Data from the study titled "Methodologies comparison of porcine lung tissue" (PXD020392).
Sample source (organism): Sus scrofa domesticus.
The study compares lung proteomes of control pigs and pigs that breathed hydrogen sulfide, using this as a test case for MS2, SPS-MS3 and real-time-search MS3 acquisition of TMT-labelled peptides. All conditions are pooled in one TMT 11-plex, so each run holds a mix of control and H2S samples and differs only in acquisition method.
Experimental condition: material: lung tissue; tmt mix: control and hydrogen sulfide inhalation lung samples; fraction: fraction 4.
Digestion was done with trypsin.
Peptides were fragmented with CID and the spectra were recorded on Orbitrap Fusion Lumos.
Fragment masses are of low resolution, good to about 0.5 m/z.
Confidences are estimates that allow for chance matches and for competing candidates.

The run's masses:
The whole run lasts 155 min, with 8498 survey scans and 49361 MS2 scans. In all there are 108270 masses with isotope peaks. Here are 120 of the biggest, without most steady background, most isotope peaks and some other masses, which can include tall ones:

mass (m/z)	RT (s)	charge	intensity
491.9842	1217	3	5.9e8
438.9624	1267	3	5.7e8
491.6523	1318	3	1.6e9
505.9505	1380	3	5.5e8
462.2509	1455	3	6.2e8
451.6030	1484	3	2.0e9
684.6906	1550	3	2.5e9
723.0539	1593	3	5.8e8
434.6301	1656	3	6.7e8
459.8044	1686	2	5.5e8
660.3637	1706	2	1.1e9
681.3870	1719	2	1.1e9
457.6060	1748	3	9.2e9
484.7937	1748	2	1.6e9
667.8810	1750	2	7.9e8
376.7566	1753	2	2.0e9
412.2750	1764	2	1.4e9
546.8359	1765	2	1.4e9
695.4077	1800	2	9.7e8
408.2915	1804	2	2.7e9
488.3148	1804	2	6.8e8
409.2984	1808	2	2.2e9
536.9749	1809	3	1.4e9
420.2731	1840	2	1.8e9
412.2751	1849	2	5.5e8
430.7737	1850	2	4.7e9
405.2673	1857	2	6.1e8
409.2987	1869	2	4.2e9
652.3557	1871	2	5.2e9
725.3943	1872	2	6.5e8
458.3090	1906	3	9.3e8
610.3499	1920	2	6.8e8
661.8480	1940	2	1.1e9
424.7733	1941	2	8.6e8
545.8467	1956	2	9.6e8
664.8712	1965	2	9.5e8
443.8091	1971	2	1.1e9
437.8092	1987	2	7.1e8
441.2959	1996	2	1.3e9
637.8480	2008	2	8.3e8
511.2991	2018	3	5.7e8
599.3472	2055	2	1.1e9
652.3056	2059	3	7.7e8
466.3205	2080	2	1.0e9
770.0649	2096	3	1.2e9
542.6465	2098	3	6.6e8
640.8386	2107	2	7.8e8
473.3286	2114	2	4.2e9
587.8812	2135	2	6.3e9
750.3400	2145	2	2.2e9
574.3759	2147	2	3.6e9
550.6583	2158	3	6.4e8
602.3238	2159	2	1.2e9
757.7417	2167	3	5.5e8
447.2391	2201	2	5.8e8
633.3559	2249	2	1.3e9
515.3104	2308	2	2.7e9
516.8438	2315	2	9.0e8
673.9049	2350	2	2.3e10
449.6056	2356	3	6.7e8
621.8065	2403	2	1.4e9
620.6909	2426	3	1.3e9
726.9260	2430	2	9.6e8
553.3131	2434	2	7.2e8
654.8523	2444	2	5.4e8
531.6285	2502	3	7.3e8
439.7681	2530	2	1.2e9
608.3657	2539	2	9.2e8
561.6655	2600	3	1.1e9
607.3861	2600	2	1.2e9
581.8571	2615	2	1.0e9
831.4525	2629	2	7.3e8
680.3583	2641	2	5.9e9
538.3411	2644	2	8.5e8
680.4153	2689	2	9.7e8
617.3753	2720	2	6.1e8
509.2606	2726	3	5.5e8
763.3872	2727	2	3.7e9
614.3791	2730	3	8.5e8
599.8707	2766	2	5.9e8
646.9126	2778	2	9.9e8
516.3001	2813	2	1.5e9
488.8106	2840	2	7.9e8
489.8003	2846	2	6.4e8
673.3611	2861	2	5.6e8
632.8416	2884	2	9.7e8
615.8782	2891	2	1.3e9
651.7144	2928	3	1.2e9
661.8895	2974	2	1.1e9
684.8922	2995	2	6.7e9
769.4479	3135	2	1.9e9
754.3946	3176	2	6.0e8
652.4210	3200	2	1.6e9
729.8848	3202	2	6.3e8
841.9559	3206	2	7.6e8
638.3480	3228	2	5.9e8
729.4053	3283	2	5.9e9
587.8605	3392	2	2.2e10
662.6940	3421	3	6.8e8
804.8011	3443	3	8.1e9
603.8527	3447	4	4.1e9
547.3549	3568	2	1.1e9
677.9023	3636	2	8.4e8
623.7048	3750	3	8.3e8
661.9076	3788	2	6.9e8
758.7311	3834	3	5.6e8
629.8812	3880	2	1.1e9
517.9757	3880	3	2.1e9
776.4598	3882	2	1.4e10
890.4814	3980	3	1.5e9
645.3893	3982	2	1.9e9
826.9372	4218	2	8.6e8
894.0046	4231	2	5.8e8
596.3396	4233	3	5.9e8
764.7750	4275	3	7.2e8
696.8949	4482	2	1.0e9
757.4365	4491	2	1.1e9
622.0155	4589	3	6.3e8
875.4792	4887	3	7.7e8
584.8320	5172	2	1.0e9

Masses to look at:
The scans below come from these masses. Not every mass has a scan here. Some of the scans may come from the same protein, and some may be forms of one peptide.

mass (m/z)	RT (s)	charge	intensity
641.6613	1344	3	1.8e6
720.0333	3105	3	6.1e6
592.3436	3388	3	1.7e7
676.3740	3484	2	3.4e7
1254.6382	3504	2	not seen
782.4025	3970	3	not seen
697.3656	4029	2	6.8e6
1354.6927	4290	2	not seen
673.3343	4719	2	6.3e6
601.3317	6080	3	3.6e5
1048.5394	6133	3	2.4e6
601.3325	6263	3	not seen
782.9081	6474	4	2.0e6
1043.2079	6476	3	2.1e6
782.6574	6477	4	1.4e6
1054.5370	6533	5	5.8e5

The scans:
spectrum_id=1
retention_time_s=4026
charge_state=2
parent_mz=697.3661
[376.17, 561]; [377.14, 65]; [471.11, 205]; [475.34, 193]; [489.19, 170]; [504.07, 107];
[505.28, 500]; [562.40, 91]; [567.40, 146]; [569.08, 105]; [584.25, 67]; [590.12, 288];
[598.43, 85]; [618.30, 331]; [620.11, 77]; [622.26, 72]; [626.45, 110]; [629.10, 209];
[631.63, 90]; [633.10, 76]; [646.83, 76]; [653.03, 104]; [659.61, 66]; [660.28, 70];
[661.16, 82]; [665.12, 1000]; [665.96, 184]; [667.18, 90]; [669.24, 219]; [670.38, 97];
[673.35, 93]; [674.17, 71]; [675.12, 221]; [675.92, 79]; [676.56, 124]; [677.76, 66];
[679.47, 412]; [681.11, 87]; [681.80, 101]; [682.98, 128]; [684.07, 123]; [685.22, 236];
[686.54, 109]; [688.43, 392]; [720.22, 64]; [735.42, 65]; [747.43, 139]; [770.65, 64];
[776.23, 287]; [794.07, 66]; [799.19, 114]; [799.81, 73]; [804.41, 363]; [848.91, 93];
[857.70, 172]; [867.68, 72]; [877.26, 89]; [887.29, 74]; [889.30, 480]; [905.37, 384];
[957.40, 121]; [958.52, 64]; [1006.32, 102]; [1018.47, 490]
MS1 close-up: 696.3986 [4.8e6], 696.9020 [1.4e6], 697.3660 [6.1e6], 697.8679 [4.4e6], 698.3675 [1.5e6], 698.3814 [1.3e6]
ID: [Acetyl]-MMIAEGETLK[TMT6plex] (confidence 55%)
Source protein: Protein regulator of cytokinesis 1 isoform X14 (A0A480T999), if the peptide is right
Ions assigned: y1 (376.17); y1 iso1 (377.14); b4-H2O (471.11); y2 or b4 (489.19); y3 or a5 (590.12); b5 (618.30); b6 (675.12); precursor-H2O²⁺ (688.43); y5 (776.23); b7 (804.41); y6 (905.37); b9 (1018.47)

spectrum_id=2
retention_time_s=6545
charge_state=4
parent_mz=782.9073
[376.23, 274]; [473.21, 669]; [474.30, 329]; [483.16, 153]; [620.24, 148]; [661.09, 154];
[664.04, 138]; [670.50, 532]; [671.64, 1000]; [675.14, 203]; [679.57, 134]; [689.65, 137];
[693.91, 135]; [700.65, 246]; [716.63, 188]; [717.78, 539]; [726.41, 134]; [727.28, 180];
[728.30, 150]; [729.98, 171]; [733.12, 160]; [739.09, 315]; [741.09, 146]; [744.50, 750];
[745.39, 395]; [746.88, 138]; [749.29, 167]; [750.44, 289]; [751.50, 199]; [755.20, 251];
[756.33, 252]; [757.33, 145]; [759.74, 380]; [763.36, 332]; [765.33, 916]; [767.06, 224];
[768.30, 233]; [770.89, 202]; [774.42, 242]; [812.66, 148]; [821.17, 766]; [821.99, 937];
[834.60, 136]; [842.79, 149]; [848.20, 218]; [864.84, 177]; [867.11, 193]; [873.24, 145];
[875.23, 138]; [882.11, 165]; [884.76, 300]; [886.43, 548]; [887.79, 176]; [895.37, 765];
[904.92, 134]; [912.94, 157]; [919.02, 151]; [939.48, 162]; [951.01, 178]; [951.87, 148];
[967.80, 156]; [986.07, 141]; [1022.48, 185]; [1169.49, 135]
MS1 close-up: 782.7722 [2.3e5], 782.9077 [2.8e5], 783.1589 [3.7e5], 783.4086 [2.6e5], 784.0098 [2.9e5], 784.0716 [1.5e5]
ID: [TMT6plex]-GIYTSDVFDIFPGTYQTLEMFPK[TMT6plex] with an M+1 precursor (confidence 80%)
Source protein: Ceruloplasmin (CP, A0A8D1C964), if the peptide is right
Ions assigned: y1 (376.23); y2 (473.21); y3 (620.24); b11²⁺ (744.50); y12²⁺ (821.17); y14²⁺ (951.01)

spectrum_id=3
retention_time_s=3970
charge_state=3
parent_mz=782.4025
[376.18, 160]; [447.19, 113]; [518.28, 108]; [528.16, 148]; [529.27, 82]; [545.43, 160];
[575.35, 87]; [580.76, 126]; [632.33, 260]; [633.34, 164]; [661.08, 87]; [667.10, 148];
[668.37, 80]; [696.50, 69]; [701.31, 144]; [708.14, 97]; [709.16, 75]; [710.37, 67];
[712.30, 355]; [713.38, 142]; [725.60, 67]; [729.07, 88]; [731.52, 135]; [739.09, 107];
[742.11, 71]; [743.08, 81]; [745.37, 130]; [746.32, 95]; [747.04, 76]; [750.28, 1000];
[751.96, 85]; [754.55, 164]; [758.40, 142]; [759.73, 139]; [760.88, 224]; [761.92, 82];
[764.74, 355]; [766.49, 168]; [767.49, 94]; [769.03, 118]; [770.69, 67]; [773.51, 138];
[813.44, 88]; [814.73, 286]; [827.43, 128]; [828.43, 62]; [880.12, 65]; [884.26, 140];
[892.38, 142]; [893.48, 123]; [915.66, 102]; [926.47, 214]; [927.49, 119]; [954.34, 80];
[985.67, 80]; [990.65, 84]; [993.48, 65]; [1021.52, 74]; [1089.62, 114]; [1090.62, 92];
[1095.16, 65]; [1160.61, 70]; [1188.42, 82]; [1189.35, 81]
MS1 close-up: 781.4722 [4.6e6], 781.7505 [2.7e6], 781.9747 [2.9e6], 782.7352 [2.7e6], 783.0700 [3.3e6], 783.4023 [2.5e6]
ID: [TMT6plex]-SVNIVALYADGEGDPSPAQGR (confidence 90%)
Source protein: Collagen alpha-1(XII) chain (COL12A1, A0A4X1UX90)
Ions assigned: y5 (528.16); b11²⁺ (667.10); y7 (712.30); y7 iso1 (713.38); b12²⁺ (731.52); b13²⁺ (759.73); b6 (813.44); y8 (827.43); y8 iso1 (828.43); y9 (884.26); b7 (926.47); b7 iso1 (927.49); b18²⁺ (993.48); b8 (1089.62); b8 iso1 (1090.62); b9 (1160.61)

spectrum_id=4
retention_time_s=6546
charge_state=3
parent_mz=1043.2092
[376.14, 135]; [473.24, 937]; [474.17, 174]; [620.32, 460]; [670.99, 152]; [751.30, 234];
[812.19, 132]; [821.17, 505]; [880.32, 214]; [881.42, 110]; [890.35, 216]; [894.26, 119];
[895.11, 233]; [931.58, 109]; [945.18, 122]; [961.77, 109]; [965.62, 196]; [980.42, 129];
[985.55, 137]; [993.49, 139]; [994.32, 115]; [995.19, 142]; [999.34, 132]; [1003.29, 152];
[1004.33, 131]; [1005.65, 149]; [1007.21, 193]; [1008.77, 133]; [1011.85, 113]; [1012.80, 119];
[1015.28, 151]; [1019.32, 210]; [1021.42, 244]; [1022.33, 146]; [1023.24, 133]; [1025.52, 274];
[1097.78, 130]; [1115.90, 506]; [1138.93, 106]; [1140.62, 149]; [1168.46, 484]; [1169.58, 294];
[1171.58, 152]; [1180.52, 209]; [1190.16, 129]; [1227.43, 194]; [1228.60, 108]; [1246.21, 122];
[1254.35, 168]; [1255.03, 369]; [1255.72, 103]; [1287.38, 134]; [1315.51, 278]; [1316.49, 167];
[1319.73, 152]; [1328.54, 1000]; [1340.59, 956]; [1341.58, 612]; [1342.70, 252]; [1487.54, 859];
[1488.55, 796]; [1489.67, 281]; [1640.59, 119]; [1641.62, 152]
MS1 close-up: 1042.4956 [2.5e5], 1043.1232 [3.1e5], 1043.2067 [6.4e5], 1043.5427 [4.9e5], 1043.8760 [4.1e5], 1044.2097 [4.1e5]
ID: [TMT6plex]-GIYTSDVFDIFPGTYQTLEMFPK[TMT6plex] (confidence 99%)
Source protein: Ceruloplasmin (CP, A0A8D1C964)
Ions assigned: y1 (376.14); y2 (473.24); y2 iso1 (474.17); y3 (620.32); y4 or b5 (751.30); b13²⁺ or y12²⁺ (821.17); y5 (880.32); y5 iso1 (881.42); y13²⁺ (894.26); y6 (993.49); b9 (1227.43); b9 iso1 (1228.60); b20²⁺ (1255.03); b21²⁺ (1328.54); b10 (1340.59); b10 iso1 (1341.58); b11 (1487.54); b11 iso1 (1488.55); b13 (1641.62)

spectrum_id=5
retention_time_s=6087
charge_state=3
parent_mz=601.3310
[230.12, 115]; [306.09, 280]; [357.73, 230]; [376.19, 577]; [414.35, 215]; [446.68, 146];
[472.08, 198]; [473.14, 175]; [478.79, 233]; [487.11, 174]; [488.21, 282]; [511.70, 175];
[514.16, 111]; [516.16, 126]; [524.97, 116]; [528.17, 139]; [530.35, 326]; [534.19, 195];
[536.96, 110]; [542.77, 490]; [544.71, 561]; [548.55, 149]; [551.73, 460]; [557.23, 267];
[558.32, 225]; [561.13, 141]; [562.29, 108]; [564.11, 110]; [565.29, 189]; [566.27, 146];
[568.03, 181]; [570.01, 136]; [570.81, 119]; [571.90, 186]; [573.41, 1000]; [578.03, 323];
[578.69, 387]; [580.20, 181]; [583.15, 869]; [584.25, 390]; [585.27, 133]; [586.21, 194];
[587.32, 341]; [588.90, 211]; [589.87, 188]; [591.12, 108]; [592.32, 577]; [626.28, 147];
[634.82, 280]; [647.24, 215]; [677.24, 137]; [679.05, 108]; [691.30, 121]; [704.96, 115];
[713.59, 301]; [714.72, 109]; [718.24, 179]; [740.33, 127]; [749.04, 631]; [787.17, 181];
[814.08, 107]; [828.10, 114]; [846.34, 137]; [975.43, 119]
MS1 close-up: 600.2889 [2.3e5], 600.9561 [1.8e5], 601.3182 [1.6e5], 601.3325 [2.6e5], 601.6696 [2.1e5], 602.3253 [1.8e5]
ID: [TMT6plex]-LAHYLEQALLDMR (confidence 99%)
Source protein: Carnitine O-acetyltransferase (CRAT, A0A287A2X3)
Ions assigned: y2 (306.09); b4²⁺ (357.73); b2 or b5²⁺ (414.35); b6²⁺ (478.79); y8²⁺ (488.21); y4 (534.19); b7²⁺ (542.77); y9²⁺ (544.71); b8²⁺ (578.69); b9²⁺ (634.82); y5 (647.24); b10²⁺ (691.30); y6 (718.24); b11²⁺ (749.04); y7 (846.34); y8 (975.43)

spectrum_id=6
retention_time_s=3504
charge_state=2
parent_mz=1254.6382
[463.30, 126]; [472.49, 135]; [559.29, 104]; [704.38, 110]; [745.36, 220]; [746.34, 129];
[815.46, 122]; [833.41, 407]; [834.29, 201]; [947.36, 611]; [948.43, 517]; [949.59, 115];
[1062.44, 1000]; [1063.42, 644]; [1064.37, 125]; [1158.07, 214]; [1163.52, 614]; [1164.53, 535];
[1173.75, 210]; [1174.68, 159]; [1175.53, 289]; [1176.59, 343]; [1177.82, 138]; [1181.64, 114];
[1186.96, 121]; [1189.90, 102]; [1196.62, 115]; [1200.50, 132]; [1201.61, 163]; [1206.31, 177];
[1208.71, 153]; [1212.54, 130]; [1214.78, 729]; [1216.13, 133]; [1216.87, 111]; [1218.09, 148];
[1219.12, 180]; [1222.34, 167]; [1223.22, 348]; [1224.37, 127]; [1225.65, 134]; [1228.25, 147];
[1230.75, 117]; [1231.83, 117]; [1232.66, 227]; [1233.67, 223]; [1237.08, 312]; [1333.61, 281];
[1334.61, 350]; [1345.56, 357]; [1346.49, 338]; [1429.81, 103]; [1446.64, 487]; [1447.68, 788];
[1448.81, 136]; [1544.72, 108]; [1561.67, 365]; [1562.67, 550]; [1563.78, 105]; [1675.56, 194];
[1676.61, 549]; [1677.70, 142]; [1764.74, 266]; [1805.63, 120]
ID: [TMT6plex]-ELSGESDDLGISQDEQLSK[TMT6plex] (confidence 99%)
Source protein: SH3 domain-containing kinase-binding protein 1 (SH3KBP1, A0A0B8RSA2)
Ions assigned: y2 (463.30); b3 or y3-NH3 (559.29); y4 (704.38); b5 (745.36); b5 iso1 (746.34); y5 (833.41); y5 iso1 (834.29); b7 (947.36); y6 (948.43); y6 iso1 (949.59); b8 (1062.44); b8 iso1 (1063.42); y8 (1163.52); y8 iso1 (1164.53); b9 (1175.53); y10 (1333.61); b11 (1345.56); b11 iso1 (1346.49); y11 (1446.64); y12-NH3 (1544.72); y12 (1561.67); b14 (1675.56); y13 (1676.61); y13 iso1 (1677.70)

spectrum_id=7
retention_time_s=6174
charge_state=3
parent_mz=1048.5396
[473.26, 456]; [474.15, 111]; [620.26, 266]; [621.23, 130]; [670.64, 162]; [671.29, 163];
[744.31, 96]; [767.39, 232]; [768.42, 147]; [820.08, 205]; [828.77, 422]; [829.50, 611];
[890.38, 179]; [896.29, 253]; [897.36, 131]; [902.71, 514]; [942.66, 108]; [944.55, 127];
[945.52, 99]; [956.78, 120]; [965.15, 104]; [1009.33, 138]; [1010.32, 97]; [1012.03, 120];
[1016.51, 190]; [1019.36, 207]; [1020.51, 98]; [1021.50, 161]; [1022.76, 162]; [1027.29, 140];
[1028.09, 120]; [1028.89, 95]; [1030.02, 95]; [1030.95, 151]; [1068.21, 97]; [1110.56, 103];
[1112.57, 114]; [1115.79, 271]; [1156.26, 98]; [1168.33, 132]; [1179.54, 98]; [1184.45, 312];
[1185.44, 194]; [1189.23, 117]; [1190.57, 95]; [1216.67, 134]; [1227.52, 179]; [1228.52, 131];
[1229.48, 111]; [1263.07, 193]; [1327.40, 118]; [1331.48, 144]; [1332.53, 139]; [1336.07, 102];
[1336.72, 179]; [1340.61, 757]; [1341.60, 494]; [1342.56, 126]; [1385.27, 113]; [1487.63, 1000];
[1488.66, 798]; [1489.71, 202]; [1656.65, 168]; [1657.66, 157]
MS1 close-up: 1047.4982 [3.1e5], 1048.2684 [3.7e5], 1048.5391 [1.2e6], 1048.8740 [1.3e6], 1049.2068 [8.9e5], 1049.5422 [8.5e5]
Against scan 4, this peptide measures about 15.99 Da heavier. Recurring here: scan 4's b9, b10, b11, y2 and y3. Shifted by that mass, divided by the ion's charge: scan 4's b21²⁺ to 1336.07, y5 to 896.29, y6 to 1009.33, y13²⁺ to 902.71.
ID: [TMT6plex]-GIYTSDVFDIFPGTYQTLEM[Oxidation]FPK[TMT6plex] (confidence 99%)
Source protein: Ceruloplasmin (CP, A0A8D1C964)
Ions assigned: y2 (473.26); y2 iso1 (474.15); y3 (620.26); y3 iso1 (621.23); b11²⁺ (744.31); y4 (767.39); y4 iso1 (768.42); y12²⁺ (828.77); y5 (896.29); y5 iso1 (897.36); y13²⁺ (902.71); b15-H2O²⁺ (944.55); y6 (1009.33); y6 iso1 (1010.32); y15²⁺ (1016.51); b17²⁺ (1068.21); y7 (1110.56); b8 (1112.57); b19²⁺ (1189.23); b9 (1227.52); b9 iso1 (1228.52); b21²⁺ (1336.07); b10 (1340.61); b10 iso1 (1341.60); b11 (1487.63); b11 iso1 (1488.66); y12 (1656.65); y12 iso1 (1657.66)

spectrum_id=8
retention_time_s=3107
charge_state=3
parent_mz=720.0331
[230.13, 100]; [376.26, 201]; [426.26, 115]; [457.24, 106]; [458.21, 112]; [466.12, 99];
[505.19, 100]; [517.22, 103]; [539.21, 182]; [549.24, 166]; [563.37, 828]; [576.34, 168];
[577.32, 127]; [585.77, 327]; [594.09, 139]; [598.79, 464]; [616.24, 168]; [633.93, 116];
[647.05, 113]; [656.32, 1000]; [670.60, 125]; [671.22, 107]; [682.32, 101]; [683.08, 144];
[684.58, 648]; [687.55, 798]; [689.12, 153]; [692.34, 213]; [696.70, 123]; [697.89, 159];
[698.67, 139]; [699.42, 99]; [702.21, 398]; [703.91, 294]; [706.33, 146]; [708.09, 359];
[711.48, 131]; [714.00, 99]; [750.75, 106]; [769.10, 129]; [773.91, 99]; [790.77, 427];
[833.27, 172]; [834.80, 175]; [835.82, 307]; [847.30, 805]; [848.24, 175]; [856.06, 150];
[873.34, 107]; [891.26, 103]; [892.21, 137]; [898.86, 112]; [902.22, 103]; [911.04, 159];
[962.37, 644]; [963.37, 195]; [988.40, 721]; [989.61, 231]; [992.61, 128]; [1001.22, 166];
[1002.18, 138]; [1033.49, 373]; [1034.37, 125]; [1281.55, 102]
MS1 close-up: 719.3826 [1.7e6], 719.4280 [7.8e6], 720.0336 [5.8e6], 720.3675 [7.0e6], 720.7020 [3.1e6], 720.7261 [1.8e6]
ID: [TMT6plex]-SLSVAWDHADGPVQQYR (confidence 99%)
Source protein: Collagen alpha-1(XII) chain (COL12A1, A0A4X1UX90)
Ions assigned: y3 (466.12); b3 or y9²⁺ (517.22); b8²⁺ (563.37); y10²⁺ (585.77); y4 (594.09); b9²⁺ (598.79); b4 (616.24); b10²⁺ (656.32); b11²⁺ (684.58); b5 (687.55); precursor-H2O³⁺ (714.00); b13-H2O²⁺ (773.91); y7 (847.30); y7 iso1 (848.24); b6 (873.34); b15²⁺ (911.04); y8 (962.37); y8 iso1 (963.37); b7 (988.40); b16²⁺ (992.61); y9 (1033.49); y9 iso1 (1034.37)

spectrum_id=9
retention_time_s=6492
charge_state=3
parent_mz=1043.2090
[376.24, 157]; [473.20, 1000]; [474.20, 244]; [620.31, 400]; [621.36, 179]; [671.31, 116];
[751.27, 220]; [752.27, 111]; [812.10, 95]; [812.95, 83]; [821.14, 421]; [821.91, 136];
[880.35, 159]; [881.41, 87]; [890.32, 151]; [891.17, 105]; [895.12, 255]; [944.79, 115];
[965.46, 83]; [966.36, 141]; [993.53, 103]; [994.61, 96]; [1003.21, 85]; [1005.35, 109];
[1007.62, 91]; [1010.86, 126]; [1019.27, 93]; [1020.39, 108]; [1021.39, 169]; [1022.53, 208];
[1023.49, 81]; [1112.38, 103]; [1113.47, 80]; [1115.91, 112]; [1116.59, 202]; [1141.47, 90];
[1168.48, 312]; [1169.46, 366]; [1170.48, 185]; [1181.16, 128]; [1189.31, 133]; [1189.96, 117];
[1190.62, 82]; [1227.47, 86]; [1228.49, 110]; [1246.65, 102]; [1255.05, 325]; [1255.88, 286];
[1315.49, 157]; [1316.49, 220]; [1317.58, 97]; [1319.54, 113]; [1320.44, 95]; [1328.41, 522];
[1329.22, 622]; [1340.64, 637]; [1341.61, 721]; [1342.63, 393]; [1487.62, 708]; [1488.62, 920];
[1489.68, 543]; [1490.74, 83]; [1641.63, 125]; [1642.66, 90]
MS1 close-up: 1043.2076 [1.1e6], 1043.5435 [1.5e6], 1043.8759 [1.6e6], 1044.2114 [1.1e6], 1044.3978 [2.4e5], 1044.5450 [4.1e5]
The same precursor as scan 4. Shared peaks include scan 4's b11, b13, b20²⁺, b21²⁺, y2, y3, y5 and y6.
ID: [TMT6plex]-GIYTSDVFDIFPGTYQTLEMFPK[TMT6plex] (confidence 99%)
Source protein: Ceruloplasmin (CP, A0A8D1C964)
Ions assigned: y1 or y4²⁺ (376.24); y2 (473.20); y2 iso1 (474.20); y3 (620.31); y3 iso1 (621.36); b5 or y4 (751.27); y12²⁺ or b13²⁺ (821.14); y5 (880.35); y5 iso1 (881.41); b7 (965.46); y6 (993.53); b8 (1112.38); b8 iso1 (1113.47); y18²⁺ or b19²⁺ (1189.31); b9 (1227.47); b20²⁺ (1255.05); b21²⁺ (1328.41); b10 (1340.64); b11 (1487.62); b13 (1641.63); b13 iso1 (1642.66)

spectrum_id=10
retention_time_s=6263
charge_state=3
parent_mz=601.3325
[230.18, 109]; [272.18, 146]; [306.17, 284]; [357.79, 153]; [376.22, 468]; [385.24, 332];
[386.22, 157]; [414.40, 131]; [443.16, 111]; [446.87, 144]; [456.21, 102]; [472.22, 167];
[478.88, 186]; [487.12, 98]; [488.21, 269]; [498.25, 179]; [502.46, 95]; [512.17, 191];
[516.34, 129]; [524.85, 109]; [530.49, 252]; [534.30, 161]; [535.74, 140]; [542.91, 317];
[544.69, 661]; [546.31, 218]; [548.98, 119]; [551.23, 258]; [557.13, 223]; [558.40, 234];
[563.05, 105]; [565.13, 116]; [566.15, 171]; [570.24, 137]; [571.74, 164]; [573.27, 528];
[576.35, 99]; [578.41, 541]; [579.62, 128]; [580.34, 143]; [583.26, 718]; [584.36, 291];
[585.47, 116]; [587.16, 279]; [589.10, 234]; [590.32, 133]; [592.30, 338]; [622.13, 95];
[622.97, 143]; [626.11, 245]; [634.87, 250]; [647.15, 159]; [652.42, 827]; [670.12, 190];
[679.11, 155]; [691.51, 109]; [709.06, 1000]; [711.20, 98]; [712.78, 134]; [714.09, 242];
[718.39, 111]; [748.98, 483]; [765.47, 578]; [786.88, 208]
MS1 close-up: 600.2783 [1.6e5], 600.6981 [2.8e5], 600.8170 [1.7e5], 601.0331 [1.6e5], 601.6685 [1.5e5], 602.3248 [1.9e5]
The same precursor as scan 5, but 3 min later. Shared peaks include scan 5's b9²⁺, b10²⁺, b11²⁺, y2, y5, y6, y8²⁺ and y9²⁺.
ID: [TMT6plex]-LAHYLEQALLDMR (confidence 99%)
Source protein: Carnitine O-acetyltransferase (CRAT, A0A287A2X3)
Ions assigned: y2 (306.17); b4²⁺ (357.79); b5²⁺ or b2 (414.40); b6²⁺ (478.88); y8²⁺ (488.21); b7²⁺ (542.91); y9²⁺ (544.69); b3 (551.23); b8²⁺ (578.41); b9²⁺ (634.87); y5 (647.15); b10²⁺ (691.51); y6 (718.39); b11²⁺ (748.98)

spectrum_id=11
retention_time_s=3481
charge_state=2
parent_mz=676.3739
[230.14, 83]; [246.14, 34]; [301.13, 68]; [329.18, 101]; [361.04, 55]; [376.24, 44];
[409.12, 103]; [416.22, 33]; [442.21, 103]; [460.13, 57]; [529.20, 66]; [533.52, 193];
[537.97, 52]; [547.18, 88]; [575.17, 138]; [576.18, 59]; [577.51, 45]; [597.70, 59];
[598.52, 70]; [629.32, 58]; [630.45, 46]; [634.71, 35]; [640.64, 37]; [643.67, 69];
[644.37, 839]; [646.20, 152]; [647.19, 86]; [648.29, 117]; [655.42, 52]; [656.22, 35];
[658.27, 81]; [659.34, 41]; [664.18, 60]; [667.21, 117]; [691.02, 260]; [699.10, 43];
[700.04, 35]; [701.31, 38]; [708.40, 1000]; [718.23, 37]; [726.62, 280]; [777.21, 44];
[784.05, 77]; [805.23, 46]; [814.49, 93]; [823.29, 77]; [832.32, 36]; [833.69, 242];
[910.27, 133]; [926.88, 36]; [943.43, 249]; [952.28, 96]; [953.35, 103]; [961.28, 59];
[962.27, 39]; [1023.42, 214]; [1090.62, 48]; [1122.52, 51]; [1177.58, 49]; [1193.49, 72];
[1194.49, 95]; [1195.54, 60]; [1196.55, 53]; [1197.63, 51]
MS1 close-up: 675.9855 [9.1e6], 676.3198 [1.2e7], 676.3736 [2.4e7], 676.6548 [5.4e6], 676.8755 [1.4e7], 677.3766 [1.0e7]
ID: [TMT6plex]-VLSN[Deamidated]GIEFSR (confidence 99%)
Source protein: Galactose mutarotase (GALM, Q9GKX6)
Ions assigned: a1 (301.13); b1 (329.18); y3 (409.12); b2 (442.21); b3 (529.20); b4 (644.37); precursor-H2O²⁺ (667.21); b5 (701.31); y6 (708.40); y7-H2O (805.23); b6 (814.49); y7 (823.29); y8 (910.27); b7 (943.43); y9 (1023.42); b8 (1090.62); b9 (1177.58)

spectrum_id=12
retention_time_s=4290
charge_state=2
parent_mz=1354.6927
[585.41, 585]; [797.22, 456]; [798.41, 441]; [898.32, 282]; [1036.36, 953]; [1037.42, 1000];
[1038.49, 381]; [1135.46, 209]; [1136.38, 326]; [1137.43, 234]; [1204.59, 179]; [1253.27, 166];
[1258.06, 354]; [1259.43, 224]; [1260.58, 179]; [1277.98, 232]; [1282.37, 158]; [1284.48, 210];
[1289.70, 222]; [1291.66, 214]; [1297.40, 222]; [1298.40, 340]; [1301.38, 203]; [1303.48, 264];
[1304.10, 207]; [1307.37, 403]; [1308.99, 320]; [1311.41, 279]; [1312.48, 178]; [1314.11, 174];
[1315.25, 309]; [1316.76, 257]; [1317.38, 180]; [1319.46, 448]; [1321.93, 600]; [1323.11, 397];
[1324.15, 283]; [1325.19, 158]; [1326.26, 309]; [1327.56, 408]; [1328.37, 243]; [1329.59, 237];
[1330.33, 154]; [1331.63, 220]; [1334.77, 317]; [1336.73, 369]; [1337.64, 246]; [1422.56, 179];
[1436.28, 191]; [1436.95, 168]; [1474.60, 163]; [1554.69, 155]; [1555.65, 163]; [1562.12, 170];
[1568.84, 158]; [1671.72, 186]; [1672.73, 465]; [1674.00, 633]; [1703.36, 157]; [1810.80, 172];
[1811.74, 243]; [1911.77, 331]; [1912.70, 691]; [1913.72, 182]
ID: [TMT6plex]-NLQPDTPYTITVVPVYSEGDGGR with an M+1 precursor (confidence 85%)
Source protein: Collagen alpha-1(XII) chain (COL12A1, A0A4X1UX90)
Ions assigned: b3 (585.41); b5 (797.22); b6 (898.32); y10 (1036.36); y11 (1135.46); b9 (1259.43); b9 iso1 (1260.58); b12-H2O (1554.69); b12-NH3 (1555.65); b13 (1671.72)

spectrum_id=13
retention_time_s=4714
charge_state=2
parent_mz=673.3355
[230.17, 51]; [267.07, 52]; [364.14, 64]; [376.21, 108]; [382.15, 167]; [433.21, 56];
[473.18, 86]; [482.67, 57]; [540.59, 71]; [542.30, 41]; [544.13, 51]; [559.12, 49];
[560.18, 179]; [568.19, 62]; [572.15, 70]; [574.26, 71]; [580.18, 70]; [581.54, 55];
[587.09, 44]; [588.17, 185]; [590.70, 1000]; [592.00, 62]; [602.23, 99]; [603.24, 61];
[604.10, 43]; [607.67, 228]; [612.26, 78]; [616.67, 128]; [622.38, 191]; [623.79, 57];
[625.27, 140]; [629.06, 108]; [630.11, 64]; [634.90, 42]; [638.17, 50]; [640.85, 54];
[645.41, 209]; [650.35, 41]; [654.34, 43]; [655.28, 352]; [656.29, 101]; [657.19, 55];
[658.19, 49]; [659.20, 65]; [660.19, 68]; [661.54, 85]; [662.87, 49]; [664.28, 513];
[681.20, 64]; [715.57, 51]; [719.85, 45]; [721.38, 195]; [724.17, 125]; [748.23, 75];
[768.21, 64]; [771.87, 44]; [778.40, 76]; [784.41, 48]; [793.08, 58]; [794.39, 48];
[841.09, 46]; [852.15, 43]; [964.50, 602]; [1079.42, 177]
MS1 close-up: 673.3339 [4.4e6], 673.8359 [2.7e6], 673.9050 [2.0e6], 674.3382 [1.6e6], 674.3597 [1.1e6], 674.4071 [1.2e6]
ID: [TMT6plex]-TYQVGWDTF (confidence 99%)
Source protein: Collagen alpha-1(XII) chain (COL12A1, A0A4X1UX90)
Ions assigned: y2 (267.07); y3-H2O (364.14); y3 (382.15); y4 (568.19); b3 (622.38); y5 (625.27); precursor-H2O²⁺ (664.28); b4 (721.38); y6 (724.17); b5 (778.40); b6 (964.50); b7 (1079.42)

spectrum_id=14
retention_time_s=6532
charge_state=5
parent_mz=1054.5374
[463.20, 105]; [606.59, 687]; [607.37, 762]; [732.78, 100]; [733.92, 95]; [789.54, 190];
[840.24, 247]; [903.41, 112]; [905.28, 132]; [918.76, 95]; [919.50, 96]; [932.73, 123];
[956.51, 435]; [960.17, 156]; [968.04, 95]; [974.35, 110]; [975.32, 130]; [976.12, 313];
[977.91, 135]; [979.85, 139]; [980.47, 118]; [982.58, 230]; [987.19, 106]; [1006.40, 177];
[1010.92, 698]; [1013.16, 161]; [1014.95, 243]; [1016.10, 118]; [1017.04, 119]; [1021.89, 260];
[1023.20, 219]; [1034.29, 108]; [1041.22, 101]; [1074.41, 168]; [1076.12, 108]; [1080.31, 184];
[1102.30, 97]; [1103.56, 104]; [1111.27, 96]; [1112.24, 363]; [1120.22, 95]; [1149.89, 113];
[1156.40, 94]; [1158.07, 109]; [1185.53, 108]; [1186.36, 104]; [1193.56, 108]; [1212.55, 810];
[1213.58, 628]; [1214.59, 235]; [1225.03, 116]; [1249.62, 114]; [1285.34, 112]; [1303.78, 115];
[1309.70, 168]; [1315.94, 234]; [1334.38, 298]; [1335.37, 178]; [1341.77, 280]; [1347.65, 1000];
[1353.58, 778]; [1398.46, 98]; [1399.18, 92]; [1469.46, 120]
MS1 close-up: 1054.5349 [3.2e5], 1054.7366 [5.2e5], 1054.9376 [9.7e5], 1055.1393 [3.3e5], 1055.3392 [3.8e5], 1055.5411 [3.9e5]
ID: unassigned

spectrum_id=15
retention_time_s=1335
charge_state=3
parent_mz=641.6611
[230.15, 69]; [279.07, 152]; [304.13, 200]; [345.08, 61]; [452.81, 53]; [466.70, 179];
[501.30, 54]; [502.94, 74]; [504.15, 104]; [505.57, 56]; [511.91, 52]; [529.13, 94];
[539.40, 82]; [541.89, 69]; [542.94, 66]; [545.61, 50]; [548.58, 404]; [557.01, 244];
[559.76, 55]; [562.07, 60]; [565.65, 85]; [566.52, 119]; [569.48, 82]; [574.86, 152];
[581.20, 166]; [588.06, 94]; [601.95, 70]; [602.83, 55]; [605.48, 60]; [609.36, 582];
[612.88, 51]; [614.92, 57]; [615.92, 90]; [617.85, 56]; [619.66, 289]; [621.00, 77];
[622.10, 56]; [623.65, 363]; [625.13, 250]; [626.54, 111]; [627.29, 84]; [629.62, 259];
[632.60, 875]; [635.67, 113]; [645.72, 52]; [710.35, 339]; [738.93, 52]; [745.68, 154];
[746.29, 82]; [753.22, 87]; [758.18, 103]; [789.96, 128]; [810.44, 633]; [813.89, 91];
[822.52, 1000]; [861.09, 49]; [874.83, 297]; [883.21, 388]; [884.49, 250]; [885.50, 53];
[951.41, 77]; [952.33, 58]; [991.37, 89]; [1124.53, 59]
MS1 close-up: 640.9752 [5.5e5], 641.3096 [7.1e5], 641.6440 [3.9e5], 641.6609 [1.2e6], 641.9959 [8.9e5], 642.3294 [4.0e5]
ID: [TMT6plex]-DK[TMT6plex]TEGTAEEAEER (confidence 99%)
Source protein: Nuclear receptor corepressor 1 (NCOR1, A0A8D1C4A2)
Ions assigned: y2 (304.13); b1 (345.08); b4²⁺ (466.70); y4 (504.15); b7²⁺ (581.20); precursor-H2O³⁺ (635.67); b9²⁺ (710.35); b10²⁺ (746.29); y12²⁺ (789.96); b11²⁺ (810.44); b12²⁺ (874.83); y9 (991.37)

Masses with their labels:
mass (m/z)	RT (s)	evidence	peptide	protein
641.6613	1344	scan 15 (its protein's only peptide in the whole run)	[TMT6plex]-DK[TMT6plex]TEGTAEEAEER	NCOR1 (rests on one peptide)
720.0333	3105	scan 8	[TMT6plex]-SLSVAWDHADGPVQQYR	COL12A1
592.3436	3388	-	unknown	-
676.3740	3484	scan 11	[TMT6plex]-VLSN[Deamidated]GIEFSR	GALM
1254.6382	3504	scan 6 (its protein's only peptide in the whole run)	[TMT6plex]-ELSGESDDLGISQDEQLSK[TMT6plex]	SH3KBP1 (rests on one peptide)
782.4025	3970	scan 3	[TMT6plex]-SVNIVALYADGEGDPSPAQGR	COL12A1
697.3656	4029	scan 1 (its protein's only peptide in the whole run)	[Acetyl]-MMIAEGETLK[TMT6plex] (uncertain)	Protein regulator of cytokinesis 1 isoform X14 (A0A480T999), if the peptide is right (rests on one peptide)
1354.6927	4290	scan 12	[TMT6plex]-NLQPDTPYTITVVPVYSEGDGGR with an M+1 precursor	COL12A1
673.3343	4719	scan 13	[TMT6plex]-TYQVGWDTF	COL12A1
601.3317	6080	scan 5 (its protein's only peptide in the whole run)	[TMT6plex]-LAHYLEQALLDMR	CRAT (rests on one peptide)
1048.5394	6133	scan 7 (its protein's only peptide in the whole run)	[TMT6plex]-GIYTSDVFDIFPGTYQTLEM[Oxidation]FPK[TMT6plex]	Ceruloplasmin (A0A8D1C964) (rests on one peptide)
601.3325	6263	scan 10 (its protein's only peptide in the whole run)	[TMT6plex]-LAHYLEQALLDMR	CRAT (rests on one peptide)
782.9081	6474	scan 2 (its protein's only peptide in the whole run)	[TMT6plex]-GIYTSDVFDIFPGTYQTLEMFPK[TMT6plex] with an M+1 precursor (uncertain)	Ceruloplasmin (A0A8D1C964), if the peptide is right (rests on one peptide)
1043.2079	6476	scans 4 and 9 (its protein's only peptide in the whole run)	[TMT6plex]-GIYTSDVFDIFPGTYQTLEMFPK[TMT6plex]	Ceruloplasmin (A0A8D1C964) (rests on one peptide)
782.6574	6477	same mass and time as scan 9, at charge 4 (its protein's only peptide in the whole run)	[TMT6plex]-GIYTSDVFDIFPGTYQTLEMFPK[TMT6plex]	Ceruloplasmin (A0A8D1C964) (rests on one peptide)
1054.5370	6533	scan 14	unknown	-

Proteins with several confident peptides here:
- Scans 3, 8, 12 and 13: 4 peptides of Collagen alpha-1(XII) chain (COL12A1, A0A4X1UX90). These scans cover residues 1904-1926, 2003-2023, 2042-2058 and 2214-2222 of its 3120 residues.